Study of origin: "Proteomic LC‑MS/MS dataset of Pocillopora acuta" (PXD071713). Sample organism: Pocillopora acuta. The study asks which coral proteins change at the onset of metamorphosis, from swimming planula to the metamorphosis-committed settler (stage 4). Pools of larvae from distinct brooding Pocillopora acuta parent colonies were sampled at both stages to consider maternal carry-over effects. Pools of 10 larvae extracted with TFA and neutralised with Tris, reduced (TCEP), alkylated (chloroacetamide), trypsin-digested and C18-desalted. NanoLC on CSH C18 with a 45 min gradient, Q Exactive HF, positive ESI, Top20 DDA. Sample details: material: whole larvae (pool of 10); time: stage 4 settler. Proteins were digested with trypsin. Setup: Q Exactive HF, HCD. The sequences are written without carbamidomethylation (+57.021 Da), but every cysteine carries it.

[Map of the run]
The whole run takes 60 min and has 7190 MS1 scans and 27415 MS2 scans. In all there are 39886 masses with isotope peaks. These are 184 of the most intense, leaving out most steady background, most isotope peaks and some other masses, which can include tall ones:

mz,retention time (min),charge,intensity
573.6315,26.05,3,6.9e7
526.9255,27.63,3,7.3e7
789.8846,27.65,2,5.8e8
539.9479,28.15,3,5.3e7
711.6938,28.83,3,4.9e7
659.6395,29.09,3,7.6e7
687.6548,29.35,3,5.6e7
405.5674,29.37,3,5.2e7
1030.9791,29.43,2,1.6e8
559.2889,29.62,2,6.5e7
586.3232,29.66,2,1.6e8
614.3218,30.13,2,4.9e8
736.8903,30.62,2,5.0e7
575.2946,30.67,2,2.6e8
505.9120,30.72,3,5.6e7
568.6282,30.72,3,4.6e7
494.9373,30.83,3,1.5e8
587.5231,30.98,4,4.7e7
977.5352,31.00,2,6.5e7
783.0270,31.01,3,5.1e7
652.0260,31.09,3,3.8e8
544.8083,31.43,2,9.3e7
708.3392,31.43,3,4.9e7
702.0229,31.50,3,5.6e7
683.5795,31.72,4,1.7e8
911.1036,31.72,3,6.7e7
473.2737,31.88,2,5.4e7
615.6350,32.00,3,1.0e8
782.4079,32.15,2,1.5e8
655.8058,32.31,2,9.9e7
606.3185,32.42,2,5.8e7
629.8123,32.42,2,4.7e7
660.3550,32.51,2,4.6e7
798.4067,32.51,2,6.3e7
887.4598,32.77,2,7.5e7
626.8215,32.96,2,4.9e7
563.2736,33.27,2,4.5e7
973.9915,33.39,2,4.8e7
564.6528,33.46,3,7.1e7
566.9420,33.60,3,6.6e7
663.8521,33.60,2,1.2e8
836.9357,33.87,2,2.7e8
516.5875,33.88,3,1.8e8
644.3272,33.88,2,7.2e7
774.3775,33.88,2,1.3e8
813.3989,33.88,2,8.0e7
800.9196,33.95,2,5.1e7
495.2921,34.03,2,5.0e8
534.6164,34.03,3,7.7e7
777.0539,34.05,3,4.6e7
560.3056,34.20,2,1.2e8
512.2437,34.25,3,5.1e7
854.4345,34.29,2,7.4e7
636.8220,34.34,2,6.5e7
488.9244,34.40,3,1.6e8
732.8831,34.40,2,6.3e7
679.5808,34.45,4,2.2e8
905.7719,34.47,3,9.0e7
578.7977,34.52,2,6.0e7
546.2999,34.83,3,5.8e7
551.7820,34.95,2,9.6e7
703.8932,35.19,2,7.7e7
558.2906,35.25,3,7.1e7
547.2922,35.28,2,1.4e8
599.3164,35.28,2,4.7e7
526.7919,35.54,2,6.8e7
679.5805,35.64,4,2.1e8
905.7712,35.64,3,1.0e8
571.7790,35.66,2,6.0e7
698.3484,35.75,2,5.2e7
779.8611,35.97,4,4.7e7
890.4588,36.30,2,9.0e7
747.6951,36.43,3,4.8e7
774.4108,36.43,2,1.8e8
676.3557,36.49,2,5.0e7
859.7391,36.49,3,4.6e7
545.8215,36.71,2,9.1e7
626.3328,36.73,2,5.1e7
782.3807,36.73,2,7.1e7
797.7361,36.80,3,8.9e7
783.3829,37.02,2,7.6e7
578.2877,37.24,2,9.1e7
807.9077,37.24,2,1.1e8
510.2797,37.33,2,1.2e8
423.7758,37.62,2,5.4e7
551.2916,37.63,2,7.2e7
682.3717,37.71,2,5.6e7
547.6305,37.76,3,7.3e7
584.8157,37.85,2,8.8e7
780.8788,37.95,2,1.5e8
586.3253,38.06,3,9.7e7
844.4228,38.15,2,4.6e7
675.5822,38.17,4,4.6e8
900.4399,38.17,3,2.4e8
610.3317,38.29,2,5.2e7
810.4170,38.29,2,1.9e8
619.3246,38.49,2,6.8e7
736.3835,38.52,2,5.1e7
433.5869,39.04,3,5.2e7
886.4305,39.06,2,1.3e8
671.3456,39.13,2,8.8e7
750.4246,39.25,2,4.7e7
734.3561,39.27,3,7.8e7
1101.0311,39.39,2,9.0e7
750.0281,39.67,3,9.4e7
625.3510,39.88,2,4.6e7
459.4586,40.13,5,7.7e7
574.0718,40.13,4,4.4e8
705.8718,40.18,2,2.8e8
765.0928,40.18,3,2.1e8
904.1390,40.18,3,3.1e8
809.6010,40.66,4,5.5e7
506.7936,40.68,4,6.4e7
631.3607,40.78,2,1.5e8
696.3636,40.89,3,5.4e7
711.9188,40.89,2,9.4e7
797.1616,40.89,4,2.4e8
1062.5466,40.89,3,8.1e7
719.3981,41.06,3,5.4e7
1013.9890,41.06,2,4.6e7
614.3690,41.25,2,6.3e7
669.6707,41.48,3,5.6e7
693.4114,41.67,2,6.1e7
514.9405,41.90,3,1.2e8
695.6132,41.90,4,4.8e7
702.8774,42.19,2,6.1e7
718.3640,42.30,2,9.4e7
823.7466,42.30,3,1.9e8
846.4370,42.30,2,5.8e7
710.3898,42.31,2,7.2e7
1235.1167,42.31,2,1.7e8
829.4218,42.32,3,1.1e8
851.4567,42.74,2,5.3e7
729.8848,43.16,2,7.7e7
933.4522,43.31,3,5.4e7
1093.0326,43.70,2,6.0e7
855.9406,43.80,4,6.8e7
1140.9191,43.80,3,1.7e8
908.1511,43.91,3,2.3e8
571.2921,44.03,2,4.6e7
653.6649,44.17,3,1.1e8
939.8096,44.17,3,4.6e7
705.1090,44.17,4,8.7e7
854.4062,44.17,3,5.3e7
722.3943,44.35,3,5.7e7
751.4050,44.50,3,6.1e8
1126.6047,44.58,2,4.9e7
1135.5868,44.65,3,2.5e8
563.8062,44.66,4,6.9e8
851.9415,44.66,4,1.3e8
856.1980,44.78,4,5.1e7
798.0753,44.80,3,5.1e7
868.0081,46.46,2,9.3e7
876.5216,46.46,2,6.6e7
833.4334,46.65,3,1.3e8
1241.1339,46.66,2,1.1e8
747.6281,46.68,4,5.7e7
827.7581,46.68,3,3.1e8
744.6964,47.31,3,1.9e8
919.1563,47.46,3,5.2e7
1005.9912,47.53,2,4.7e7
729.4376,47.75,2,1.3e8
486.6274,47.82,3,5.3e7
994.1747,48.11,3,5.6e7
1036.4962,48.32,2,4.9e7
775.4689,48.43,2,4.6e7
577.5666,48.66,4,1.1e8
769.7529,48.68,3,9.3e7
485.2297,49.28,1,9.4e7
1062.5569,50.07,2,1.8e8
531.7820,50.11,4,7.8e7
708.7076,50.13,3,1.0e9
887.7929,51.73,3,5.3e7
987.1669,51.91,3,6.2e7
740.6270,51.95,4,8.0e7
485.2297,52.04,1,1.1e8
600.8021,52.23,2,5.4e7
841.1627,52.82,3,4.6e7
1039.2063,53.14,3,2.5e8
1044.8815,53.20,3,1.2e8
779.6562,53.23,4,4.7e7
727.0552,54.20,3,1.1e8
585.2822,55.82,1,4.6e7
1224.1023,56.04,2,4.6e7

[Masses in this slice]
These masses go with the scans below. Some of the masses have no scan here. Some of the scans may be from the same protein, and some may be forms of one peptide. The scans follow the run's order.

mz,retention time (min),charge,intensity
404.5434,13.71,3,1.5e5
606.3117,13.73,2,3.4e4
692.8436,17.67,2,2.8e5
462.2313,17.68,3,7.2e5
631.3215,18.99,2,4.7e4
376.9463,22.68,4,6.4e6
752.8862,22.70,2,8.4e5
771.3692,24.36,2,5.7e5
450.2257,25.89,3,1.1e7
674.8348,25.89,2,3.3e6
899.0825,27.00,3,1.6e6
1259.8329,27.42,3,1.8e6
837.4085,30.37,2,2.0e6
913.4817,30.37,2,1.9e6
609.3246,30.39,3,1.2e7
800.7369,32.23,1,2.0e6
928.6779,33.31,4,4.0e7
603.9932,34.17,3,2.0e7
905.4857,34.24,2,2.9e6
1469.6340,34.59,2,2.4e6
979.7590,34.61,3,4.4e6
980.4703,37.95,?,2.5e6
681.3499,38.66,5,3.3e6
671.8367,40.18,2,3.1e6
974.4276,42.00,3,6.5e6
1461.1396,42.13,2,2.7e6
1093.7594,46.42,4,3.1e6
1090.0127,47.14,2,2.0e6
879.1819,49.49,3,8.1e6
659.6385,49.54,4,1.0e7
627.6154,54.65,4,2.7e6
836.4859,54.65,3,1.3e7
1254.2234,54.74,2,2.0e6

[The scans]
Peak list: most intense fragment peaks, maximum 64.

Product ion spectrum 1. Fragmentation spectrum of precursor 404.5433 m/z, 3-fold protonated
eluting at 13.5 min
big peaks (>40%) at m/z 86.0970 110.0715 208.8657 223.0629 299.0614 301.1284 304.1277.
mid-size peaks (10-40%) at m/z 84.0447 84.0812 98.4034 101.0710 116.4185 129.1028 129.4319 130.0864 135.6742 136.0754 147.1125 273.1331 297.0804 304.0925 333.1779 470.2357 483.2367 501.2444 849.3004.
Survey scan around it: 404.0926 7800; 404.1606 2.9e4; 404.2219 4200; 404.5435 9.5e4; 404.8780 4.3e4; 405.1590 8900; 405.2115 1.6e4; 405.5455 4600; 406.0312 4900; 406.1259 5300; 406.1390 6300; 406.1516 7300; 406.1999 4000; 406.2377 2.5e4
Fragment ions:
  147.1125 y1 +K
  333.1779 y3 +GE
  470.2357 y4 +H
  301.1284 b2 +HY
  501.2444 b4 +IS
  129.1028 y1-18
  130.0864 y1-17
  483.2367 b4-18
  273.1331 a2
  84.0447 E-18 immonium
  84.0812 K-17 immonium
  86.0970 L/I immonium
  101.0710 Q immonium
  110.0715 H immonium
  136.0754 Y immonium
Putative peptide: HYISLQHGEK - 95%
Source protein: Peroxidase (PMEA_00003783, A0AAU9WDK4, Pocillopora meandrina)

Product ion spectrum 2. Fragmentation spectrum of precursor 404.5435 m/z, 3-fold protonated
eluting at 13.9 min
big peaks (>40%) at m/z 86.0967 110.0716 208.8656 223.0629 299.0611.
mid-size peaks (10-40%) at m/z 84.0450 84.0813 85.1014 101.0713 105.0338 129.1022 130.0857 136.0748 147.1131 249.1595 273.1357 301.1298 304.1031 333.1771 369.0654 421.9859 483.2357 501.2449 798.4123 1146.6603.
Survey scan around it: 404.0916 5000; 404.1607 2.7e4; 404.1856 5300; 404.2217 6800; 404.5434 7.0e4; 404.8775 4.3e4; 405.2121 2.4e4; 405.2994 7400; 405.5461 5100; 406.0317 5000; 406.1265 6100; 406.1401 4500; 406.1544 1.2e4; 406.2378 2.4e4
The same precursor as scan 1 and at about the same time. Recurring here: scan 1's b2, b4, y1 and y3.
Fragment ions:
  147.1131 y1 +K
  333.1771 y3 +GE
  798.4123 y7
  301.1298 b2 +HY
  501.2449 b4 +IS
  129.1022 y1-18
  130.0857 y1-17
  483.2357 b4-18
  273.1357 a2
  84.0450 E-18 immonium
  84.0813 K-17 immonium
  86.0967 L/I immonium
  101.0713 Q immonium
  110.0716 H immonium
  136.0748 Y immonium
Putative peptide: HYISLQHGEK - 95%
Source protein: Peroxidase (PMEA_00003783, A0AAU9WDK4, Pocillopora meandrina)

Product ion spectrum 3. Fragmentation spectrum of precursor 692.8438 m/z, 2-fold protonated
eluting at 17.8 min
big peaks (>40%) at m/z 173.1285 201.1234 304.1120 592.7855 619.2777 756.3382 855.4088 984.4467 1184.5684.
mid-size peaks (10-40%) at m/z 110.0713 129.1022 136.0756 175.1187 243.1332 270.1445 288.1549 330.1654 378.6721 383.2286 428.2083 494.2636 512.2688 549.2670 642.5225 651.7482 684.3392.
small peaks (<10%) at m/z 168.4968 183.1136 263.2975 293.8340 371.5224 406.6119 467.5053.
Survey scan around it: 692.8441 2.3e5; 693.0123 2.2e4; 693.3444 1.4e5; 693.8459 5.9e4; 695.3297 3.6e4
Fragment ions:
  175.1187 y1 +R
  619.2777 y6
  756.3382 y7 +H
  378.6721 y7^2
  855.4088 y8 +V
  428.2083 y8^2
  984.4467 y9 +E
  549.2670 y10^2 +L
  1184.5684 y11 +S
  592.7855 y11^2
  201.1234 b2 +TV
  288.1549 b3 +S
  183.1136 b2-18
  270.1445 b3-18
  383.2286 b4-18
  512.2688 b5-18
  173.1285 a2
  243.1332 LE internal
  330.1654 SLE internal
  110.0713 H immonium
Putative peptide: TVSLEVHGSNADR - 99%
Source protein: Peroxidase (PMEA_00003783, A0AAU9WDK4, Pocillopora meandrina)

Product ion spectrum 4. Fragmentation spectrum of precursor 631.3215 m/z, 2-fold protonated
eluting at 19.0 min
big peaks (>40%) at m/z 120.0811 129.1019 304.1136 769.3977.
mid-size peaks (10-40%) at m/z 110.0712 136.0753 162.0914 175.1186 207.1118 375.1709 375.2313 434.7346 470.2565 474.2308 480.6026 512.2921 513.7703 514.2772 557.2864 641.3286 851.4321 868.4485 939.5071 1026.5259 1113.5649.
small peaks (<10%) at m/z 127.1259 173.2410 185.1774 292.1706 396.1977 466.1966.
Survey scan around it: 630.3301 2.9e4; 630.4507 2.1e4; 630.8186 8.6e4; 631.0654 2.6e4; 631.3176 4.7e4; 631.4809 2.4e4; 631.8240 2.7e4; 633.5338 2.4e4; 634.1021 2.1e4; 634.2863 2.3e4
Fragment ions:
  175.1186 y1 +R
  375.2313 y3 +LS
  512.2921 y4 +H
  641.3286 y5 +E
  769.3977 y6 +Q
  868.4485 y7 +V
  434.7346 y7^2
  939.5071 y8 +A
  470.2565 y8^2
  1026.5259 y9 +S
  513.7703 y9^2
  1113.5649 y10 +S
  557.2864 y10^2
  851.4321 y7-17
  375.1709 b4-18
  474.2308 b5-18
  207.1118 a2
  110.0712 H immonium
  120.0811 F immonium
Putative peptide: FSSAVQEHLSR at M+1 - 99%
Source protein: Peroxidase (PMEA_00003783, A0AAU9WDK4, Pocillopora meandrina)

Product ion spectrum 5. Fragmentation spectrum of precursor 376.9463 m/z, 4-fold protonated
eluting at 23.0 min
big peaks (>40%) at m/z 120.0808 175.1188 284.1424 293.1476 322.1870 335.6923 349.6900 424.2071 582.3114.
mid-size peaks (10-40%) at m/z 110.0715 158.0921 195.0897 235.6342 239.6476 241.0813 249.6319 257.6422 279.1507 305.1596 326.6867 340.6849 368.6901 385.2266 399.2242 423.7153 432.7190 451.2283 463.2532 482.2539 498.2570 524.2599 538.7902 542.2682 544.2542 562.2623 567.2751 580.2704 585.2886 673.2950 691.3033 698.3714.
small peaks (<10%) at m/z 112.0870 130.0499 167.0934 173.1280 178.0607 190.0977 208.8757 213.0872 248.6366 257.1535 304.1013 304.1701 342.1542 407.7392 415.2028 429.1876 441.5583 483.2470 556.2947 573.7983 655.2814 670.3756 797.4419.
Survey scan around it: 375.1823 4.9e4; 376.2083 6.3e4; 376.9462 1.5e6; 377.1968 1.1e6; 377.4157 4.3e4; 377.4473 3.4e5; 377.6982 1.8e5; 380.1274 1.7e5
Fragment ions:
  175.1188 y1 +R
  239.6476 y3^2 +FR
  304.1701 y4^2 +E
  368.6901 y5^2 +E
  432.7190 y6^2 +Q
  482.2539 y7^2 +V
  538.7902 y8^2 +L
  582.3114 y9^2 +S
  342.1542 b3 +FGH
  429.1876 b4 +S
  542.2682 b5 +L
  158.0921 y1-17
  423.7153 y6-18^2
  424.2071 y6-17^2
  573.7983 y9-17^2
  524.2599 b5-18
  562.2623 EEFR internal
  110.0715 H immonium
  112.0870 R-17 immonium
  120.0808 F immonium
Putative peptide: FGHSLVQEEFRR - 98%
Source protein: Peroxidase (PMEA_00003783, A0AAU9WDK4, Pocillopora meandrina)

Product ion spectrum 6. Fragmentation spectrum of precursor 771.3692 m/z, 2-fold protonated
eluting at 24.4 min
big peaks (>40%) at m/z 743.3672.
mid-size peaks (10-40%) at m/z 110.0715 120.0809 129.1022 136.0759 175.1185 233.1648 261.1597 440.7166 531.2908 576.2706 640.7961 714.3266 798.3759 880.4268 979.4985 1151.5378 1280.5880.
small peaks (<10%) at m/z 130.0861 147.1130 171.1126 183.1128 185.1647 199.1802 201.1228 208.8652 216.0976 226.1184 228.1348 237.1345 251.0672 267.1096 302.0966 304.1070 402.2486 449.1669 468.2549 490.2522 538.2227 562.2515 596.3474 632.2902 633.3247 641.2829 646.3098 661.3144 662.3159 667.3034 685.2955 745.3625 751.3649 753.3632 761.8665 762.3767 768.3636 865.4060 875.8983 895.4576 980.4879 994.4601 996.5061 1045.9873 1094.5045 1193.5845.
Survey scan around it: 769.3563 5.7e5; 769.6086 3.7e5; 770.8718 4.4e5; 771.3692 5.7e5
Fragment ions:
  175.1185 y1 +R
  402.2486 y3 +NI
  531.2908 y4 +E
  646.3098 y5 +D
  743.3672 y6 +P
  880.4268 y7 +H
  440.7166 y7^2
  979.4985 y8 +V
  490.2522 y8^2
  1094.5045 y9 +D
  1151.5378 y10 +G
  576.2706 y10^2
  1280.5880 y11 +E
  640.7961 y11^2
  714.3266 y12^2 +F
  261.1597 b2 +LF
  562.2515 b5 +EGD
  661.3144 b6 +V
  798.3759 b7 +H
  632.2902 y11-17^2
  233.1648 a2
  633.3247 a6
  761.8665 p-18^2
  228.1348 NI internal
  237.1345 VH internal
  302.0966 EGD internal
  449.1669 FEGD internal
  110.0715 H immonium
  120.0809 F immonium
  662.3159 b6+i
Putative peptide: LFEGDVHPDENIR at M+1 - 99%
Source protein: Peroxidase (PMEA_00003783, A0AAU9WDK4, Pocillopora meandrina)

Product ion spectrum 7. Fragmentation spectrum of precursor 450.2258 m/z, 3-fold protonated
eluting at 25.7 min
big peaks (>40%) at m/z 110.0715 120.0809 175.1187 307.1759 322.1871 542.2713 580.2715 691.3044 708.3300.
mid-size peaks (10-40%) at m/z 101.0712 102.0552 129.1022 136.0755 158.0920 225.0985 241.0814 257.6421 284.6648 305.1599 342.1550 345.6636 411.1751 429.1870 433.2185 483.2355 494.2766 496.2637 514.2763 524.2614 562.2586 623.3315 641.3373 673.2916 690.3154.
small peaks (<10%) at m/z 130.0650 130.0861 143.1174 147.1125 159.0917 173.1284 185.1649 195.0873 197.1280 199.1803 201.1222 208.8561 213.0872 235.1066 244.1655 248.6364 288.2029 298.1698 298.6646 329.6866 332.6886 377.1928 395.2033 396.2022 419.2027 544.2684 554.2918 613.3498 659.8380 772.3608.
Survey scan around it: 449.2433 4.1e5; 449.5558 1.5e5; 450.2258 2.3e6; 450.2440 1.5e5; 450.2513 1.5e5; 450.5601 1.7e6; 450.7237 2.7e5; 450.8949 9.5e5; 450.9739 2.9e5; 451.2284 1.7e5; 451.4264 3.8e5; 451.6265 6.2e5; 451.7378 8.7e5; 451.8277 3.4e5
Compared with scan 5, this peptide measures about 156.10 Da lighter. The peaks in common include scan 5's b3, b4, b5 and y1.
Fragment ions:
  175.1187 y1 +R
  322.1871 y2 +F
  580.2715 y4 +EE
  708.3300 y5 +Q
  342.1550 b3 +FGH
  429.1870 b4 +S
  542.2713 b5 +L
  641.3373 b6 +V
  158.0920 y1-17
  305.1599 y2-17
  433.2185 y3-18
  562.2586 y4-18
  690.3154 y5-18
  691.3044 y5-17
  345.6636 y5-18^2
  411.1751 b4-18
  524.2614 b5-18
  623.3315 b6-18
  514.2763 a5
  173.1284 SL-28 internal
  195.0873 GH internal
  201.1222 SL internal
  225.0985 HS internal
  395.2033 GHSL internal
  101.0712 Q immonium
  102.0552 E immonium
  110.0715 H immonium
  120.0809 F immonium
Putative peptide: FGHSLVQEEFR - 99%
Source protein: Peroxidase (PMEA_00003783, A0AAU9WDK4, Pocillopora meandrina)

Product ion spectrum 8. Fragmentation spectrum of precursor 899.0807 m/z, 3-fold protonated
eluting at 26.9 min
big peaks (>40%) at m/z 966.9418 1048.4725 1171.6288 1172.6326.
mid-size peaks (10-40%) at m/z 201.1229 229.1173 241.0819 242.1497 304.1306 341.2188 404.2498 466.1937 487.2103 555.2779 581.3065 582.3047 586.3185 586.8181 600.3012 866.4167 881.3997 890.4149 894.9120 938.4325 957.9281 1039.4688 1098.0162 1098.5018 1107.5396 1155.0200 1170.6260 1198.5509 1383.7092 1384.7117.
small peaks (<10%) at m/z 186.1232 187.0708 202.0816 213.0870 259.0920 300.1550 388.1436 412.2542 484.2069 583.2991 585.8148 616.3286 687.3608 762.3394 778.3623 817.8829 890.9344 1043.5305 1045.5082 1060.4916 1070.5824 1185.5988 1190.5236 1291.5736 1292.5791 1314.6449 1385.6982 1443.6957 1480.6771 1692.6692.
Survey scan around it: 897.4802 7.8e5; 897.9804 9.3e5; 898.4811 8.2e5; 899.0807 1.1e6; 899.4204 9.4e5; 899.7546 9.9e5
Fragment ions:
  404.2498 y4
  616.3286 y6 +PD
  687.3608 y7 +A
  1070.5824 y10 +NLR
  1185.5988 y11 +D
  1314.6449 y12 +E
  1443.6957 y13 +E
  894.9120 y16^2 +SEE
  938.4325 y17^2 +S
  966.9418 y18^2 +G
  1048.4725 y19^2 +Y
  1098.0162 y20^2 +V
  1155.0200 y21^2 +N
  1198.5509 y22^2 +S
  1291.5736 y24^2 +DA
  229.1173 b2 +ID
  300.1550 b3 +A
  600.3012 b6 +SNV
  778.3623 y14-17^2
  957.9281 y18-18^2
  1039.4688 y19-18^2
  484.2069 b5-17
  201.1229 a2
  388.1436 DASN internal
Putative peptide: IDASNVYGSSEEEEDNLRAPDGSLK - 99%
Source protein: Peroxidase (PMEA_00003783, A0AAU9WDK4, Pocillopora meandrina)

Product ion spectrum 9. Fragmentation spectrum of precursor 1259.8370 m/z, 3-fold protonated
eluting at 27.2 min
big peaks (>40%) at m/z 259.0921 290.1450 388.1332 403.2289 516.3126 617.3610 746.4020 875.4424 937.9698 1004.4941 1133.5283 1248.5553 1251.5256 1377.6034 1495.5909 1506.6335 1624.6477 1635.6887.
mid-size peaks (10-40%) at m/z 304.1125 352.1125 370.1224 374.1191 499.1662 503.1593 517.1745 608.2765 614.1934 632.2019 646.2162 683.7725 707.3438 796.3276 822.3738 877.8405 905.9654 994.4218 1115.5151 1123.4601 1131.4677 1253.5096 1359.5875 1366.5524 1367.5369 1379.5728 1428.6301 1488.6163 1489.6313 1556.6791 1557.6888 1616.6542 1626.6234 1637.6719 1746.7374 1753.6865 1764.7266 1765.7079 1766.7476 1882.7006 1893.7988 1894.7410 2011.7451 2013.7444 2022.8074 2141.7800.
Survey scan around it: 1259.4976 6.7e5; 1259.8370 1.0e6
Fragment ions: nothing assigned
Putative peptide: not identified

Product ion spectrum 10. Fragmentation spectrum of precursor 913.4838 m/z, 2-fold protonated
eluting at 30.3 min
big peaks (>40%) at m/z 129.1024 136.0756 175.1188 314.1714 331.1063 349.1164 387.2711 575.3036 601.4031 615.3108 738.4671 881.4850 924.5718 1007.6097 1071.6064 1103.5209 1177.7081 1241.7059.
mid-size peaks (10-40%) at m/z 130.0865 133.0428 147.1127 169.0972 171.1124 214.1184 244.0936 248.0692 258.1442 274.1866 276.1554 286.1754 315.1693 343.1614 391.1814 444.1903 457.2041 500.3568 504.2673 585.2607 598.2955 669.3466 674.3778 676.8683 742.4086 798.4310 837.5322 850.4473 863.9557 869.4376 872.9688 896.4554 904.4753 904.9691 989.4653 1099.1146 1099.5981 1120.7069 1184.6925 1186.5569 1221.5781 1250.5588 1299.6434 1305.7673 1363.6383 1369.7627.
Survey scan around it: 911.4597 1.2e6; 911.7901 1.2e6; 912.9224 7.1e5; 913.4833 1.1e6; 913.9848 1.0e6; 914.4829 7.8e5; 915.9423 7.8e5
Fragment ions:
  175.1188 y1 +R
  274.1866 y2 +V
  387.2711 y3 +L
  500.3568 y4 +L
  601.4031 y5 +T
  738.4671 y6 +H
  837.5322 y7 +V
  924.5718 y8 +S
  1071.6064 y9 +M(ox)
  1184.6925 y10 +L
  1241.7059 y11 +G
  1369.7627 y12 +Q
  742.4086 y13^2 +N
  863.9557 y15^2 +NE
  214.1184 b2 +VN
  343.1614 b3 +E
  457.2041 b4 +N
  585.2607 b5 +Q
  1177.7081 y11-64
  1305.7673 y12-64
  676.8683 y12-17^2
  315.1693 a3
  881.4850 p-64^2
  904.4753 p-18^2
  904.9691 p-17^2
Putative peptide: VNENQGLM(ox)SVHTLLVR - 99%
Source protein: Peroxidase (PMEA_00003783, A0AAU9WDK4, Pocillopora meandrina)
Probably co-isolated: CSTILM(ox)NGEEVALDEK [z=2] - y1 147.1127, b2 248.0692, y2 276.1554, b3 349.1164, y3 391.1814, y4 504.2673, y5 575.3036, y6 674.3778, y10 1103.5209, y11 1250.5588, y12 1363.6383

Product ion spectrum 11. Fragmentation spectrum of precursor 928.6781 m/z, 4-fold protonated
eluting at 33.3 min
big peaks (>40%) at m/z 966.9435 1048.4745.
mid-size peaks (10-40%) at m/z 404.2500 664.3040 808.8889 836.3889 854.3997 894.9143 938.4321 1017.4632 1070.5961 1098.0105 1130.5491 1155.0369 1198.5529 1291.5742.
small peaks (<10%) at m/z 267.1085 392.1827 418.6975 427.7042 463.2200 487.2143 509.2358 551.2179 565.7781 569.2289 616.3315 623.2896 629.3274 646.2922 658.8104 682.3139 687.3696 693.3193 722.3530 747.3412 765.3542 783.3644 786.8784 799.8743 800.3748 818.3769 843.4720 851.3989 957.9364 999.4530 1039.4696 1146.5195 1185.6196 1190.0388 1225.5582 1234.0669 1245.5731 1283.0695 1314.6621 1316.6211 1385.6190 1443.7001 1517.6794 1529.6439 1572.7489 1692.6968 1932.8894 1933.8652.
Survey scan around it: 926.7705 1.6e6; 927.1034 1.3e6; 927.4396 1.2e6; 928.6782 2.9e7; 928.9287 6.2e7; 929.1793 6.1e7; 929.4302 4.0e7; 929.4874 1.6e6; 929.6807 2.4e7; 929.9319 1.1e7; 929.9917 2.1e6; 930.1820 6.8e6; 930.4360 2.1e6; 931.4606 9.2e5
Against scan 8, this peptide measures about 1016.46 Da heavier. Recurring here: scan 8's y16^2, y17^2, y18^2, y19^2, y20^2, y21^2, y22^2 and y24^2. Moved by the same mass: scan 8's b2 to 1245.5731 (b11 here), b3 to 1316.6211 (b12 here).
Fragment ions:
  404.2500 y4
  616.3315 y6 +PD
  687.3696 y7 +A
  843.4720 y8 +R
  1070.5961 y10 +NL
  1185.6196 y11 +D
  1314.6621 y12 +E
  1443.7001 y13 +E
  722.3530 y13^2
  1572.7489 y14 +E
  786.8784 y14^2
  851.3989 y15^2 +E
  894.9143 y16^2 +S
  938.4321 y17^2 +S
  1932.8894 y18 +G
  966.9435 y18^2
  1048.4745 y19^2 +Y
  1098.0105 y20^2 +V
  1155.0369 y21^2 +N
  1198.5529 y22^2 +S
  1234.0669 y23^2 +A
  1291.5742 y24^2 +D
  569.2289 b5
  682.3139 b6 +I
  783.3644 b7 +T
  392.1827 b7^2
  854.3997 b8 +A
  427.7042 b8^2
  1017.4632 b9 +Y
  509.2358 b9^2
  1130.5491 b10 +I
  565.7781 b10^2
  1245.5731 b11 +D
  623.2896 b11^2
  1316.6211 b12 +A
  658.8104 b12^2
  1517.6794 b14 +SN
  808.8889 b15^2 +V
  957.9364 y18-18^2
  1039.4696 y19-18^2
  1146.5195 y21-17^2
  1190.0388 y22-17^2
  1225.5582 y23-17^2
  1283.0695 y24-17^2
  551.2179 b5-18
  664.3040 b6-18
  765.3542 b7-18
  836.3889 b8-18
  418.6975 b8-18^2
  999.4530 b9-18
  1385.6190 b13-18
  693.3193 b13-18^2
  799.8743 b15-18^2
  800.3748 b15-17^2
  463.2200 AYID internal
Putative peptide: E(me)HSNSITAYIDASNVYGSSEEEEDNLRAPDGSLK - 55%
Source protein: Peroxidase (PMEA_00003783, A0AAU9WDK4, Pocillopora meandrina), if the peptide is right

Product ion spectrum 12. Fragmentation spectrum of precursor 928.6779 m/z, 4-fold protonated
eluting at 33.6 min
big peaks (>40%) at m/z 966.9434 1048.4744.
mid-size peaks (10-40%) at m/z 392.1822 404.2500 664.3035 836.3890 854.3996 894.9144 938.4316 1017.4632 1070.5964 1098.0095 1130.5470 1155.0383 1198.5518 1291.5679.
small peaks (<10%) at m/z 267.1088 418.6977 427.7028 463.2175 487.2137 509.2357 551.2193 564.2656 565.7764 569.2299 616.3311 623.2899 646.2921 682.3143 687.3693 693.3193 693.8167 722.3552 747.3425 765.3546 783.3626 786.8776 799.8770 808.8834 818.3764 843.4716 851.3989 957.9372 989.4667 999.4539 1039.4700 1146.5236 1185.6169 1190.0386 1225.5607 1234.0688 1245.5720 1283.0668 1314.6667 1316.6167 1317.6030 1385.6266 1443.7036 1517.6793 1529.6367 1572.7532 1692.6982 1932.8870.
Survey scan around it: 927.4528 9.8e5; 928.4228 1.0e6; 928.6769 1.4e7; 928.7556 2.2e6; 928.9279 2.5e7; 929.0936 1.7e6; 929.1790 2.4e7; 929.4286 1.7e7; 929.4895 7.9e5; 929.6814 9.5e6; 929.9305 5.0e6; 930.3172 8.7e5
Compared with scan 8, the neutral mass is about 1016.46 Da heavier. Recurring here: scan 8's y16^2, y17^2, y18^2, y19^2, y20^2, y21^2, y22^2 and y24^2. Moved by the same mass: that scan's b2 to 1245.5720 (b11 here), b3 to 1316.6167 (b12 here).
Fragment ions:
  404.2500 y4
  616.3311 y6 +PD
  687.3693 y7 +A
  843.4716 y8 +R
  1070.5964 y10 +NL
  1185.6169 y11 +D
  1314.6667 y12 +E
  1443.7036 y13 +E
  722.3552 y13^2
  1572.7532 y14 +E
  786.8776 y14^2
  851.3989 y15^2 +E
  894.9144 y16^2 +S
  938.4316 y17^2 +S
  1932.8870 y18 +G
  966.9434 y18^2
  1048.4744 y19^2 +Y
  1098.0095 y20^2 +V
  1155.0383 y21^2 +N
  1198.5518 y22^2 +S
  1234.0688 y23^2 +A
  1291.5679 y24^2 +D
  569.2299 b5
  682.3143 b6 +I
  783.3626 b7 +T
  392.1822 b7^2
  854.3996 b8 +A
  427.7028 b8^2
  1017.4632 b9 +Y
  509.2357 b9^2
  1130.5470 b10 +I
  565.7764 b10^2
  1245.5720 b11 +D
  623.2899 b11^2
  1316.6167 b12 +A
  1517.6793 b14 +SN
  808.8834 b15^2 +V
  957.9372 y18-18^2
  1039.4700 y19-18^2
  1146.5236 y21-17^2
  1190.0386 y22-17^2
  1225.5607 y23-17^2
  1283.0668 y24-17^2
  551.2193 b5-18
  664.3035 b6-18
  765.3546 b7-18
  836.3890 b8-18
  418.6977 b8-18^2
  999.4539 b9-18
  1385.6266 b13-18
  693.3193 b13-18^2
  693.8167 b13-17^2
  799.8770 b15-18^2
  989.4667 a9
  463.2175 AYID internal
Putative peptide: E(me)HSNSITAYIDASNVYGSSEEEEDNLRAPDGSLK - 55%
Source protein: Peroxidase (PMEA_00003783, A0AAU9WDK4, Pocillopora meandrina), if the peptide is right

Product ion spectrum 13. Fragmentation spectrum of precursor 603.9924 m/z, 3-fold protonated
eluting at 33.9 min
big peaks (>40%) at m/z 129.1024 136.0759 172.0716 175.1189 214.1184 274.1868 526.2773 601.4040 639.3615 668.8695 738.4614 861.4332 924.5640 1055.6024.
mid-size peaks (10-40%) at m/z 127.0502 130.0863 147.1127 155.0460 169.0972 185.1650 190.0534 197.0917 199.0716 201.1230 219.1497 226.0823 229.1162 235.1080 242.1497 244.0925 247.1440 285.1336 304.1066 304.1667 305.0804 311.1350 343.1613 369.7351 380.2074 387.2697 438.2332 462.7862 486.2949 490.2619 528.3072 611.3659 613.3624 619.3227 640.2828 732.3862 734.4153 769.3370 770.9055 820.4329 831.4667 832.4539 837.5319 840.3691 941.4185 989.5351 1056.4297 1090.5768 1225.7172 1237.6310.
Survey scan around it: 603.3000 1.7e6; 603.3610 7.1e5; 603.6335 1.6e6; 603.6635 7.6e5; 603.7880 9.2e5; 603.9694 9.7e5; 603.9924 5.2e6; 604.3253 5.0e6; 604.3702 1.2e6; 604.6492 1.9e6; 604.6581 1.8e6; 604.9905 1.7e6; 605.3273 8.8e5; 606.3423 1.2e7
Against scan 10, this peptide measures about 16.00 Da lighter. Shared peaks include scan 10's b3, y1, y2, y3, y5, y6, y7 and y8. Moved by the same mass, divided by the ion's charge: that scan's y9 to 1055.6024, y11 to 1225.7172, y13^2 to 734.4153.
Fragment ions:
  175.1189 y1 +R
  274.1868 y2 +V
  387.2697 y3 +L
  601.4040 y5 +TL
  738.4614 y6 +H
  369.7351 y6^2
  837.5319 y7 +V
  924.5640 y8 +S
  462.7862 y8^2
  1055.6024 y9 +M
  528.3072 y9^2
  1225.7172 y11 +GL
  613.3624 y11^2
  734.4153 y13^2 +NQ
  214.1184 b2 +VN
  343.1613 b3 +E
  668.8695 y12-17^2
  197.0917 b2-17
Putative peptide: VNENQGLMSVHTLLVR - 99%
Source protein: Peroxidase (PMEA_00003783, A0AAU9WDK4, Pocillopora meandrina)

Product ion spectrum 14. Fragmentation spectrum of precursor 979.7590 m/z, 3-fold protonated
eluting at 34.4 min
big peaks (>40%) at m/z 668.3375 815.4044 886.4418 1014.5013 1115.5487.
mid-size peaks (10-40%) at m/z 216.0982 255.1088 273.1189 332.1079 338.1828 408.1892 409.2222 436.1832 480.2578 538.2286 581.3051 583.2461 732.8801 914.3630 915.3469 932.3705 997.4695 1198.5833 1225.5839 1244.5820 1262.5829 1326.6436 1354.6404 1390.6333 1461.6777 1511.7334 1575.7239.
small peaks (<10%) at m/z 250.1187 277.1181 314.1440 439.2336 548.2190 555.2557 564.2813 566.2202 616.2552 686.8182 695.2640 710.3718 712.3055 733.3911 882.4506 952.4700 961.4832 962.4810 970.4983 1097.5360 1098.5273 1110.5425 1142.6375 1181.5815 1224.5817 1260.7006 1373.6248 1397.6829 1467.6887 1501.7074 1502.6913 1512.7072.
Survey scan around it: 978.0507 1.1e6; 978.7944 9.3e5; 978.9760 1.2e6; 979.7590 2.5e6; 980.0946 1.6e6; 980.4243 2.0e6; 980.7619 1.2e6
Fragment ions:
  338.1828 y2 +YR
  409.2222 y3 +A
  480.2578 y4 +A
  581.3051 y5 +T
  668.3375 y6 +S
  815.4044 y7 +F
  886.4418 y8 +A
  1014.5013 y9 +Q
  1115.5487 y10 +T
  1262.5829 y11 +M(ox)
  1390.6333 y12 +Q
  1461.6777 y13 +A
  1575.7239 y14 +N
  273.1189 b3 +GTN
  436.1832 b4 +Y
  583.2461 b5 +F
  932.3705 b8 +EGY
  564.2813 y5-17
  997.4695 y9-17
  1097.5360 y10-18
  1098.5273 y10-17
  1198.5833 y11-64
  1244.5820 y11-18
  1326.6436 y12-64
  1373.6248 y12-17
  686.8182 y12-18^2
  1397.6829 y13-64
  1511.7334 y14-64
  255.1088 b3-18
  566.2202 b5-17
  695.2640 b6-17
  914.3630 b8-18
  915.3469 b8-17
  408.1892 a4
  555.2557 a5
  216.0982 TN internal
  277.1181 FE internal
  314.1440 NAQ internal
  332.1079 SED internal
Putative peptide: GTNYFEGYSEDVNAQM(ox)TQAFSTAAYR - 99%
Source protein: Peroxidase (PMEA_00003783, A0AAU9WDK4, Pocillopora meandrina)

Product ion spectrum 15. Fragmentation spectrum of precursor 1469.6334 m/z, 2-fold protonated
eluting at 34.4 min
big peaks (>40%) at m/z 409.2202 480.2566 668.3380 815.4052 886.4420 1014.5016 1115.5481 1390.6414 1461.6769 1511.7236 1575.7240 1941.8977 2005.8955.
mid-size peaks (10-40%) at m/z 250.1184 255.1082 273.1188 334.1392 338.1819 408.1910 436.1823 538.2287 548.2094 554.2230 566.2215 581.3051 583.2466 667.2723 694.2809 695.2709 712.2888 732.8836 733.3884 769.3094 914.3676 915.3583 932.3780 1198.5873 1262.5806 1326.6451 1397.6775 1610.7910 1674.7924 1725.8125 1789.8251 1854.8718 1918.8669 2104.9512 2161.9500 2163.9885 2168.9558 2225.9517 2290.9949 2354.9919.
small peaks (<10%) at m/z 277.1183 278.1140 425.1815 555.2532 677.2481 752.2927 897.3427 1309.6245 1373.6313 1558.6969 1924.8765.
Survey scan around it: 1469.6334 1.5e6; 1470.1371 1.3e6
Fragment ions:
  338.1819 y2 +YR
  409.2202 y3 +A
  480.2566 y4 +A
  581.3051 y5 +T
  668.3380 y6 +S
  815.4052 y7 +F
  886.4420 y8 +A
  1014.5016 y9 +Q
  1115.5481 y10 +T
  1262.5806 y11 +M(ox)
  1390.6414 y12 +Q
  1461.6769 y13 +A
  1575.7240 y14 +N
  1674.7924 y15 +V
  1789.8251 y16 +D
  1918.8669 y17 +E
  2005.8955 y18 +S
  2168.9558 y19 +Y
  273.1188 b3 +GTN
  436.1823 b4 +Y
  583.2466 b5 +F
  712.2888 b6 +E
  769.3094 b7 +G
  932.3780 b8 +Y
  1198.5873 y11-64
  1326.6451 y12-64
  1397.6775 y13-64
  1511.7236 y14-64
  1558.6969 y14-17
  1610.7910 y15-64
  1725.8125 y16-64
  1854.8718 y17-64
  1941.8977 y18-64
  2104.9512 y19-64
  255.1082 b3-18
  566.2215 b5-17
  694.2809 b6-18
  695.2709 b6-17
  752.2927 b7-17
  914.3676 b8-18
  915.3583 b8-17
  408.1910 a4
  555.2532 a5
  250.1184 NY-28 internal
  277.1183 FE internal
  278.1140 NY internal
  334.1392 FEG internal
  425.1815 NYF internal
  554.2230 NYFE internal
Putative peptide: GTNYFEGYSEDVNAQM(ox)TQAFSTAAYR at M+1 - 99%
Source protein: Peroxidase (PMEA_00003783, A0AAU9WDK4, Pocillopora meandrina)

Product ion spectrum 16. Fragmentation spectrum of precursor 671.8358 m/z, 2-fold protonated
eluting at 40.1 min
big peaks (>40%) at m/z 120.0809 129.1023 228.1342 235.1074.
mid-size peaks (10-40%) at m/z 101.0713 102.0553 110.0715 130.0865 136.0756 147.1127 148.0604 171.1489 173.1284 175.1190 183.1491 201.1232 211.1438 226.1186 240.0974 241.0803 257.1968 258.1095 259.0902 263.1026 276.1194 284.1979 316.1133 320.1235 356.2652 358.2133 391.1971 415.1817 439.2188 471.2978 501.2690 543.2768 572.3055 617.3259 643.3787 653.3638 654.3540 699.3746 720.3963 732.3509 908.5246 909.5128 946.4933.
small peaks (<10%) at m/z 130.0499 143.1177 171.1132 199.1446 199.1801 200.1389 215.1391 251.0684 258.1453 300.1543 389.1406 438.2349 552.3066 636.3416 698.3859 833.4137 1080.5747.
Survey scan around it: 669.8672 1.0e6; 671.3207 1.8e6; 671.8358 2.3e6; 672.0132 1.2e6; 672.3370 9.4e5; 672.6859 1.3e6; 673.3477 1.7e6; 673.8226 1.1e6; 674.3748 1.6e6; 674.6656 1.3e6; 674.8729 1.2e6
Fragment ions:
  147.1127 y1 +K
  439.2188 y3 +YQ(deam)
  552.3066 y4 +L
  699.3746 y5 +F
  909.5128 y7 +PI
  1080.5747 y9 +GN
  263.1026 b2 +DF
  320.1235 b3 +G
  129.1023 y1-18
  130.0865 y1-17
  258.1453 y2-18
  235.1074 a2
  358.2133 PIF internal
  471.2978 PIFL internal
  120.0809 F immonium
  136.0756 Y immonium
Putative peptide: DFGNPIFLYQ(deam)K - 90%
Source protein: Peroxidase (PMEA_00003783, A0AAU9WDK4, Pocillopora meandrina)

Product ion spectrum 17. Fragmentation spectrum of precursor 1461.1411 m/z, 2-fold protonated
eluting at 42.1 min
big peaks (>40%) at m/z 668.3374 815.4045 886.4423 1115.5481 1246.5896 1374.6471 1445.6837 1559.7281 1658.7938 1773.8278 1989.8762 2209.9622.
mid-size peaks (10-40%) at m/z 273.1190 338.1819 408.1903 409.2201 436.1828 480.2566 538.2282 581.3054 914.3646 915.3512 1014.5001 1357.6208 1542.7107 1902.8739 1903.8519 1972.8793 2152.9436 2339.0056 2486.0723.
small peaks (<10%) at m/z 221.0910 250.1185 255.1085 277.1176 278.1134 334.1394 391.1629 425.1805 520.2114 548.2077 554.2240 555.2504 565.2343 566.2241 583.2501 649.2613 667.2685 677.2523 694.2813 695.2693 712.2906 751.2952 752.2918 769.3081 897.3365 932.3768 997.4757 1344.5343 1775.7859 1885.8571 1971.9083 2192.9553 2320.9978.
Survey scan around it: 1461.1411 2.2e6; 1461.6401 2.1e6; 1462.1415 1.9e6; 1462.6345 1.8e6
Relative to scan 14, this peptide measures about 15.99 Da lighter. Shared peaks include scan 14's y3, y4, y5, y6, y7, y8, y9 and y10. Shifted by that mass: scan 14's y11 to 1246.5896, y12 to 1374.6471, y13 to 1445.6837, y14 to 1559.7281.
Fragment ions:
  338.1819 y2 +YR
  409.2201 y3 +A
  480.2566 y4 +A
  581.3054 y5 +T
  668.3374 y6 +S
  815.4045 y7 +F
  886.4423 y8 +A
  1014.5001 y9 +Q
  1115.5481 y10 +T
  1246.5896 y11 +M
  1374.6471 y12 +Q
  1445.6837 y13 +A
  1559.7281 y14 +N
  1658.7938 y15 +V
  1773.8278 y16 +D
  1902.8739 y17 +E
  2152.9436 y19 +YS
  2209.9622 y20 +G
  2339.0056 y21 +E
  2486.0723 y22 +F
  273.1190 b3 +GTN
  436.1828 b4 +Y
  583.2501 b5 +F
  712.2906 b6 +E
  769.3081 b7 +G
  932.3768 b8 +Y
  997.4757 y9-17
  1357.6208 y12-17
  1542.7107 y14-17
  1972.8793 y18-17
  2192.9553 y20-17
  2320.9978 y21-18
  255.1085 b3-18
  565.2343 b5-18
  566.2241 b5-17
  694.2813 b6-18
  695.2693 b6-17
  752.2918 b7-17
  914.3646 b8-18
  915.3512 b8-17
  1344.5343 b12-18
  408.1903 a4
  221.0910 GY internal
  250.1185 NY-28 internal
  277.1176 FE internal
  278.1134 NY internal
  334.1394 FEG internal
  425.1805 NYF internal
  554.2240 NYFE internal
Putative peptide: GTNYFEGYSEDVNAQMTQAFSTAAYR - 99%
Source protein: Peroxidase (PMEA_00003783, A0AAU9WDK4, Pocillopora meandrina)

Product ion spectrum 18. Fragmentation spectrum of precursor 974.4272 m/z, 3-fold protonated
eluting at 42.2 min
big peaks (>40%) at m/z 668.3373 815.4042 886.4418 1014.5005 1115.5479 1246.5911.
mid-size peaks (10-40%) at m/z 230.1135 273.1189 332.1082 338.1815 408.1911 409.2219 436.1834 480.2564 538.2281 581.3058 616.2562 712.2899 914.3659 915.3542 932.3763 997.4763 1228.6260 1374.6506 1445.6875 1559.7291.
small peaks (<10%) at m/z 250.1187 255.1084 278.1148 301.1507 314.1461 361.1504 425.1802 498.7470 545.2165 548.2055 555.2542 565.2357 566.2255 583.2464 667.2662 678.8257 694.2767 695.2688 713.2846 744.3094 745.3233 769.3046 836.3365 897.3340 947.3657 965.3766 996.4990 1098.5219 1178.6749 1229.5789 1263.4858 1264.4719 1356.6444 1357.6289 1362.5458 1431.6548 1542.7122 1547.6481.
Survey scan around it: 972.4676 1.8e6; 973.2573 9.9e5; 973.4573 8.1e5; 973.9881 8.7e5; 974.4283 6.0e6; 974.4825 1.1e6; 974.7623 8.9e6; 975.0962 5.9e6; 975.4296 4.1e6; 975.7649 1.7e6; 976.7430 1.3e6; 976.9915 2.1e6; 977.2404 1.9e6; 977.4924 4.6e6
The same neutral mass as scan 17, at another charge and at about the same time. The peaks in common include scan 17's y7, y8, y9, y10, y11, y12, y13 and y14.
Fragment ions:
  338.1815 y2 +YR
  409.2219 y3 +A
  480.2564 y4 +A
  581.3058 y5 +T
  668.3373 y6 +S
  815.4042 y7 +F
  886.4418 y8 +A
  1014.5005 y9 +Q
  1115.5479 y10 +T
  1246.5911 y11 +M
  1374.6506 y12 +Q
  1445.6875 y13 +A
  1559.7291 y14 +N
  273.1189 b3 +GTN
  436.1834 b4 +Y
  583.2464 b5 +F
  712.2899 b6 +E
  769.3046 b7 +G
  932.3763 b8 +Y
  1263.4858 b11 +SED
  1362.5458 b12 +V
  1547.6481 b14 +NA
  996.4990 y9-18
  997.4763 y9-17
  498.7470 y9-18^2
  1098.5219 y10-17
  1229.5789 y11-17
  1356.6444 y12-18
  1357.6289 y12-17
  678.8257 y12-18^2
  1542.7122 y14-17
  255.1084 b3-18
  565.2357 b5-18
  566.2255 b5-17
  694.2767 b6-18
  695.2688 b6-17
  914.3659 b8-18
  915.3542 b8-17
  408.1911 a4
  555.2542 a5
  230.1135 TQ internal
  250.1187 NY-28 internal
  278.1148 NY internal
  301.1507 TQA internal
  314.1461 NAQ internal
  332.1082 SED internal
  425.1802 NYF internal
Putative peptide: GTNYFEGYSEDVNAQMTQAFSTAAYR - 99%
Source protein: Peroxidase (PMEA_00003783, A0AAU9WDK4, Pocillopora meandrina)

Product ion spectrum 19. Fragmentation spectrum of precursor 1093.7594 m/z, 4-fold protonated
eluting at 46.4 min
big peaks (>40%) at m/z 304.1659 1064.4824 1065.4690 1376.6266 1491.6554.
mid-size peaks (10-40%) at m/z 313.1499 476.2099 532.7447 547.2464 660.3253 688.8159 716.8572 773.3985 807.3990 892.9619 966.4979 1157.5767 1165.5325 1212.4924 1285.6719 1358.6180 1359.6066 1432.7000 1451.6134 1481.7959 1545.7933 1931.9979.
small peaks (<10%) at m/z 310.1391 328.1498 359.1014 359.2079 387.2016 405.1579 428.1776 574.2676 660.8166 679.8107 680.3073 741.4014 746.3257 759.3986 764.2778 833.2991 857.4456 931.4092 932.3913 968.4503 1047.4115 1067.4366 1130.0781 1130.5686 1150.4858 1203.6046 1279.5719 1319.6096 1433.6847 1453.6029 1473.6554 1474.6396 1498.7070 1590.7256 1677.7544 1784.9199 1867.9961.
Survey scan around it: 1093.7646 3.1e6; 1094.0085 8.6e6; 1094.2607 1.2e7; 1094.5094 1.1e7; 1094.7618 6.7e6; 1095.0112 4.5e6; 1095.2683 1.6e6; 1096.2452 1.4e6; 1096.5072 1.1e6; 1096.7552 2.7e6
Fragment ions:
  476.2099 y4
  547.2464 y5 +A
  660.3253 y6 +L
  807.3990 y7 +F
  1064.4824 y9 +PC
  532.7447 y9^2
  1165.5325 y10 +T
  1279.5719 y11 +N
  1376.6266 y12 +P
  688.8159 y12^2
  1491.6554 y13 +D
  746.3257 y13^2
  1590.7256 y14 +V
  1677.7544 y15 +S
  313.1499 b8^3
  1432.7000 b13
  716.8572 b13^2
  1545.7933 b14 +L
  773.3985 b14^2
  857.4456 b16^2 +PA
  1784.9199 b17 +A
  892.9619 b17^2
  1931.9979 b18 +F
  966.4979 b18^2
  1130.0781 b21^2 +PET
  1203.6046 b22^2 +F
  1498.7070 b27^2
  574.2676 y10-18^2
  1358.6180 y12-18
  1359.6066 y12-17
  679.8107 y12-18^2
  680.3073 y12-17^2
  1473.6554 y13-18
  1474.6396 y13-17
  759.3986 b7-18
  1481.7959 b14-64
  1867.9961 b18-64
  310.1391 PET-18 internal
  328.1498 PET internal
  387.2016 PAAF internal
  405.1579 PCF internal
  428.1776 DPNT internal
Putative peptide: IM(ox)KPPHGCPLGDLLPAAFPETFCESVDPNTPCFLAGDER - 99%
Source protein: Peroxidase (PMEA_00003783, A0AAU9WDK4, Pocillopora meandrina)

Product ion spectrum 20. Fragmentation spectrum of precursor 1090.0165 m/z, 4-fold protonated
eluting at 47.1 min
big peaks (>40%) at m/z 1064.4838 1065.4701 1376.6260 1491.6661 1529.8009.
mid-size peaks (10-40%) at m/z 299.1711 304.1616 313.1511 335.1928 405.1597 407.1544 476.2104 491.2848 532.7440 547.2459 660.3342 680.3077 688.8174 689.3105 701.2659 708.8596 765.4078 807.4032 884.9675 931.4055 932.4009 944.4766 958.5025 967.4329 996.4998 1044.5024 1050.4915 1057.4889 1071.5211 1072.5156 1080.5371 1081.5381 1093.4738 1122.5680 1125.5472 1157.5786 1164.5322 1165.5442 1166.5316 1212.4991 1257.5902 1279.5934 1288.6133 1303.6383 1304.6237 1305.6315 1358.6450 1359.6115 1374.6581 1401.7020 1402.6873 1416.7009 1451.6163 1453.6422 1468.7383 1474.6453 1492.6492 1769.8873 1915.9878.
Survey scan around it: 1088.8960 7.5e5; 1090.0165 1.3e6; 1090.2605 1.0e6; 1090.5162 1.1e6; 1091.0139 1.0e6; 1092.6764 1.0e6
Fragment ions:
  304.1616 y2 +ER
  476.2104 y4 +GD
  547.2459 y5 +A
  660.3342 y6 +L
  807.4032 y7 +F
  967.4329 y8 +C
  1064.4838 y9 +P
  532.7440 y9^2
  1165.5442 y10 +T
  1279.5934 y11 +N
  1376.6260 y12 +P
  688.8174 y12^2
  1491.6661 y13 +D
  1303.6383 b12
  1416.7009 b13 +L
  708.8596 b13^2
  1529.8009 b14 +L
  765.4078 b14^2
  884.9675 b17^2 +PAA
  1915.9878 b18 +F
  958.5025 b18^2
  1359.6115 y12-17
  680.3077 y12-17^2
  1474.6453 y13-17
  1212.4991 y21-17^2
  1374.6581 b25-18^2
  313.1511 PNT internal
  405.1597 PCF internal
Putative peptide: IMKPPHGCPLGDLLPAAFPETFCESVDPNTPCFLAGDER at M+1 - 90%
Source protein: Peroxidase (PMEA_00003783, A0AAU9WDK4, Pocillopora meandrina)

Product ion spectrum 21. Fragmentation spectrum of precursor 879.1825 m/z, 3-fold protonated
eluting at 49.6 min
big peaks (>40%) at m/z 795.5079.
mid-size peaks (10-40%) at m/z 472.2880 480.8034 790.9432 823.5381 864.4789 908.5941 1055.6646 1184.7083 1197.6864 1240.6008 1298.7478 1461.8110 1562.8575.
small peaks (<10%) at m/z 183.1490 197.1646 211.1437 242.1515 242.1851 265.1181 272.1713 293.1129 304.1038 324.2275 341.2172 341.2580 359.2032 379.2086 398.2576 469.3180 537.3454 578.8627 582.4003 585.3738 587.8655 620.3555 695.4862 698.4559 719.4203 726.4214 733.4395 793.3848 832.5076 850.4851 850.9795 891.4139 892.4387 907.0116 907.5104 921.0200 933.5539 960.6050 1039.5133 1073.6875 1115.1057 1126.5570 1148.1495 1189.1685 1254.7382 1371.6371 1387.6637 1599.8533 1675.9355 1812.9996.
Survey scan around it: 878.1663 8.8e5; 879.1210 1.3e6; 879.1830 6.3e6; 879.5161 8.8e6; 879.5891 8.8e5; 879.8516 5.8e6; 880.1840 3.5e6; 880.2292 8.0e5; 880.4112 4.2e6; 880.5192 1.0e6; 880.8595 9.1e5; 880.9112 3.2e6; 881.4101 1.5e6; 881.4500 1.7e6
Fragment ions:
  272.1713 y2 +PR
  359.2032 y3 +S
  472.2880 y4 +L
  585.3738 y5 +I
  698.4559 y6 +L
  795.5079 y7 +P
  398.2576 y7^2
  908.5941 y8 +L
  1055.6646 y9 +F
  1184.7083 y10 +E
  1298.7478 y11 +N
  1461.8110 y12 +Y
  1562.8575 y13 +T
  1675.9355 y14 +I
  1812.9996 y15 +H
  907.0116 y15^2
  1148.1495 y20^2
  1197.6864 y21^2 +V
  242.1851 b2 +KI
  341.2580 b3 +V
  469.3180 b5 +GA
  582.4003 b6 +I
  695.4862 b7 +L
  823.5381 b8 +Q
  960.6050 b9 +H
  480.8034 b9^2
  1073.6875 b10 +I
  537.3454 b10^2
  587.8655 b11^2 +T
  726.4214 b13^2 +YN
  790.9432 b14^2 +E
  864.4789 b15^2 +F
  921.0200 b16^2 +L
  341.2172 y6-17^2
  1189.1685 y21-17^2
  324.2275 b3-17
  578.8627 b11-18^2
  183.1490 LP-28 internal
  211.1437 LP internal
  242.1515 LQ internal
  265.1181 TY internal
  379.2086 LQH internal
  907.5104 y15^2+i
Putative peptide: KIVGAILQHITYNEFLPLILSPR - 99%
Source protein: Peroxidase (PMEA_00003783, A0AAU9WDK4, Pocillopora meandrina)

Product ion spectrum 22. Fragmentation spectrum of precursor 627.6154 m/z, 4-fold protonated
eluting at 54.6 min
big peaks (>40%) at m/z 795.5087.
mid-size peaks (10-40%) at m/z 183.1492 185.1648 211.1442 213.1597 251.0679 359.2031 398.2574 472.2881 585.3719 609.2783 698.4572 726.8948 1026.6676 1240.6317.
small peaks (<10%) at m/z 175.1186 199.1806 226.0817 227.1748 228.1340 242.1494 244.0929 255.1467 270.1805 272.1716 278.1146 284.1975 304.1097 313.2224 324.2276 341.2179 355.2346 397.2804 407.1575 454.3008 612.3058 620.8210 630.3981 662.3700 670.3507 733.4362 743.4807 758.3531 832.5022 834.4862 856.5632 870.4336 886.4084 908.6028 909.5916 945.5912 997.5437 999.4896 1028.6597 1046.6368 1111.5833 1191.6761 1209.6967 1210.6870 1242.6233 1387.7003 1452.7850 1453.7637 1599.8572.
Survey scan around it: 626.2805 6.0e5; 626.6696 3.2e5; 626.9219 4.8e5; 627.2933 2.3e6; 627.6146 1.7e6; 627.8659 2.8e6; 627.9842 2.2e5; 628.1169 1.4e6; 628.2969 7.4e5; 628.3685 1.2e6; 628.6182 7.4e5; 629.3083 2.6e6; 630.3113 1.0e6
Relative to scan 21, this peptide measures about 128.09 Da lighter. The peaks in common include scan 21's y2, y3, y4, y5, y6, y7 and y7^2. Moved by the same mass: that scan's b3 to 213.1597 (b2 here), b5 to 341.2179 (b4 here), b6 to 454.3008 (b5 here), b9 to 832.5022 (b8 here), b10 to 945.5912 (b9 here).
Fragment ions:
  175.1186 y1 +R
  272.1716 y2 +P
  359.2031 y3 +S
  472.2881 y4 +L
  585.3719 y5 +I
  698.4572 y6 +L
  795.5087 y7 +P
  398.2574 y7^2
  213.1597 b2 +IV
  270.1805 b3 +G
  341.2179 b4 +A
  454.3008 b5 +I
  832.5022 b8 +LQH
  945.5912 b9 +I
  1046.6368 b10 +T
  1209.6967 b11 +Y
  662.3700 b12^2 +N
  1452.7850 b13 +E
  726.8948 b13^2
  1599.8572 b14 +F
  255.1467 y2-17
  228.1340 y4-17^2
  1191.6761 b11-18
  185.1648 a2
  313.2224 a4
  183.1492 LP-28 internal
  199.1806 IL-28 internal
  211.1442 LP internal
  226.0817 NE-18 internal
  227.1748 IL internal
  242.1494 LQ internal
  244.0929 NE internal
  278.1146 YN internal
  324.2276 LPL internal
  355.2346 ILQ internal
  407.1575 YNE internal
Putative peptide: IVGAILQHITYNEFLPLILSPR - 99%
Source protein: Peroxidase (PMEA_00003783, A0AAU9WDK4, Pocillopora meandrina)

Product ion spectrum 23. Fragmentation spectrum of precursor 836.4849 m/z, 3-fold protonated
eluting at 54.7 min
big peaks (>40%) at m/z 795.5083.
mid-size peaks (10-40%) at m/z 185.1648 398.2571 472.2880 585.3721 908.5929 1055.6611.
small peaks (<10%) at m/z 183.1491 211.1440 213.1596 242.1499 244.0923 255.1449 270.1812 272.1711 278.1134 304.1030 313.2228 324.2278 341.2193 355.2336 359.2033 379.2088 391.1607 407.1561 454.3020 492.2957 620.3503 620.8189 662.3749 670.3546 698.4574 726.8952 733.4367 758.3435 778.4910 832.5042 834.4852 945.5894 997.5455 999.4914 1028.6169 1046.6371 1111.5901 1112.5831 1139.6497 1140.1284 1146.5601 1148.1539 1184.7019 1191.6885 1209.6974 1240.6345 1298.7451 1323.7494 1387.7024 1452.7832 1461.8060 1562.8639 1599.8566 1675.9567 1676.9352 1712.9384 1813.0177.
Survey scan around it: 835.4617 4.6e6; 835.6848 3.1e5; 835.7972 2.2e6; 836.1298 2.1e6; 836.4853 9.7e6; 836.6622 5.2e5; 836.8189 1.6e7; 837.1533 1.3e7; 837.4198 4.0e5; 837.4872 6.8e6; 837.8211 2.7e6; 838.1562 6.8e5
The same neutral mass as scan 22, at another charge and at about the same time. Recurring here: that scan's b14, y2, y3, y4, y5, y6, y7 and y7^2.
Fragment ions:
  272.1711 y2 +PR
  359.2033 y3 +S
  472.2880 y4 +L
  585.3721 y5 +I
  698.4574 y6 +L
  795.5083 y7 +P
  398.2571 y7^2
  908.5929 y8 +L
  1055.6611 y9 +F
  1184.7019 y10 +E
  1298.7451 y11 +N
  1461.8060 y12 +Y
  1562.8639 y13 +T
  1675.9567 y14 +I
  1148.1539 y20^2
  213.1596 b2 +IV
  270.1812 b3 +G
  341.2193 b4 +A
  454.3020 b5 +I
  832.5042 b8 +LQH
  945.5894 b9 +I
  1046.6371 b10 +T
  1209.6974 b11 +Y
  1323.7494 b12 +N
  662.3749 b12^2
  1452.7832 b13 +E
  726.8952 b13^2
  1599.8566 b14 +F
  1712.9384 b15 +L
  255.1449 y2-17
  1028.6169 b10-18
  1191.6885 b11-18
  185.1648 a2
  313.2228 a4
  183.1491 LP-28 internal
  211.1440 LP internal
  242.1499 LQ internal
  244.0923 NE internal
  278.1134 YN internal
  324.2278 LPL internal
  355.2336 ILQ internal
  379.2088 LQH internal
  391.1607 NEF internal
  407.1561 YNE internal
  492.2957 ILQH internal
Putative peptide: IVGAILQHITYNEFLPLILSPR - 99%
Source protein: Peroxidase (PMEA_00003783, A0AAU9WDK4, Pocillopora meandrina)

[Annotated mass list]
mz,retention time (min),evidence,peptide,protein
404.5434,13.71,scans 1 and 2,HYISLQHGEK,Peroxidase (A0AAU9WDK4)
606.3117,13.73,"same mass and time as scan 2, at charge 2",HYISLQHGEK,Peroxidase (A0AAU9WDK4)
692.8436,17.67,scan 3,TVSLEVHGSNADR,Peroxidase (A0AAU9WDK4)
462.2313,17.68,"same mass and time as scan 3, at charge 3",TVSLEVHGSNADR,Peroxidase (A0AAU9WDK4)
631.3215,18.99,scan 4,FSSAVQEHLSR at M+1,Peroxidase (A0AAU9WDK4)
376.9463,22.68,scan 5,FGHSLVQEEFRR,Peroxidase (A0AAU9WDK4)
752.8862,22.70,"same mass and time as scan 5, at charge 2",FGHSLVQEEFRR,Peroxidase (A0AAU9WDK4)
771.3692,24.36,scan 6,LFEGDVHPDENIR at M+1,Peroxidase (A0AAU9WDK4)
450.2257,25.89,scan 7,FGHSLVQEEFR,Peroxidase (A0AAU9WDK4)
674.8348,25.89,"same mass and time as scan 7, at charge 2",FGHSLVQEEFR,Peroxidase (A0AAU9WDK4)
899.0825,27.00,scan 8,IDASNVYGSSEEEEDNLRAPDGSLK,Peroxidase (A0AAU9WDK4)
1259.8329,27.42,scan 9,unknown,-
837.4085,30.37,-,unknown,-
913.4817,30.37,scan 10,VNENQGLM(ox)SVHTLLVR,Peroxidase (A0AAU9WDK4)
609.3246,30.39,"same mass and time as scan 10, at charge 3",VNENQGLM(ox)SVHTLLVR,Peroxidase (A0AAU9WDK4)
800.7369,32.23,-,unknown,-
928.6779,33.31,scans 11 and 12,E(me)HSNSITAYIDASNVYGSSEEEEDNLRAPDGSLK (uncertain),"Peroxidase (A0AAU9WDK4), if the peptide is right"
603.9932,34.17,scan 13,VNENQGLMSVHTLLVR,Peroxidase (A0AAU9WDK4)
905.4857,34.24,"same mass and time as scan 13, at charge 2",VNENQGLMSVHTLLVR,Peroxidase (A0AAU9WDK4)
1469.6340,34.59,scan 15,GTNYFEGYSEDVNAQM(ox)TQAFSTAAYR at M+1,Peroxidase (A0AAU9WDK4)
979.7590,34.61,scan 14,GTNYFEGYSEDVNAQM(ox)TQAFSTAAYR,Peroxidase (A0AAU9WDK4)
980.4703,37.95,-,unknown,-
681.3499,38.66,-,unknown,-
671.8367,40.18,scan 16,DFGNPIFLYQ(deam)K,Peroxidase (A0AAU9WDK4)
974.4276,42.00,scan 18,GTNYFEGYSEDVNAQMTQAFSTAAYR,Peroxidase (A0AAU9WDK4)
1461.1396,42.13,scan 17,GTNYFEGYSEDVNAQMTQAFSTAAYR,Peroxidase (A0AAU9WDK4)
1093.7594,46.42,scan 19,IM(ox)KPPHGCPLGDLLPAAFPETFCESVDPNTPCFLAGDER,Peroxidase (A0AAU9WDK4)
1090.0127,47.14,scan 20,IMKPPHGCPLGDLLPAAFPETFCESVDPNTPCFLAGDER at M+1,Peroxidase (A0AAU9WDK4)
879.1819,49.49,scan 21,KIVGAILQHITYNEFLPLILSPR,Peroxidase (A0AAU9WDK4)
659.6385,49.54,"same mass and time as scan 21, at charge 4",KIVGAILQHITYNEFLPLILSPR,Peroxidase (A0AAU9WDK4)
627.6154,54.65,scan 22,IVGAILQHITYNEFLPLILSPR,Peroxidase (A0AAU9WDK4)
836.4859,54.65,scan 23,IVGAILQHITYNEFLPLILSPR,Peroxidase (A0AAU9WDK4)
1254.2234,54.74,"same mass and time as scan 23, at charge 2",IVGAILQHITYNEFLPLILSPR,Peroxidase (A0AAU9WDK4)

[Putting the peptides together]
- Scans 1, 2, 3, 4, 5, 6, 7, 8, 10, 13, 14, 15, 16, 17, 18, 19, 20, 21, 22 and 23: 13 peptides of Peroxidase (PMEA_00003783, A0AAU9WDK4, Pocillopora meandrina). These scans cover residues 111-120, 173-185, 243-255, 346-425, 451-473, 485-522, 547-557 and 581-591 of its 801 residues. Scans 11 and 12 may belong here too.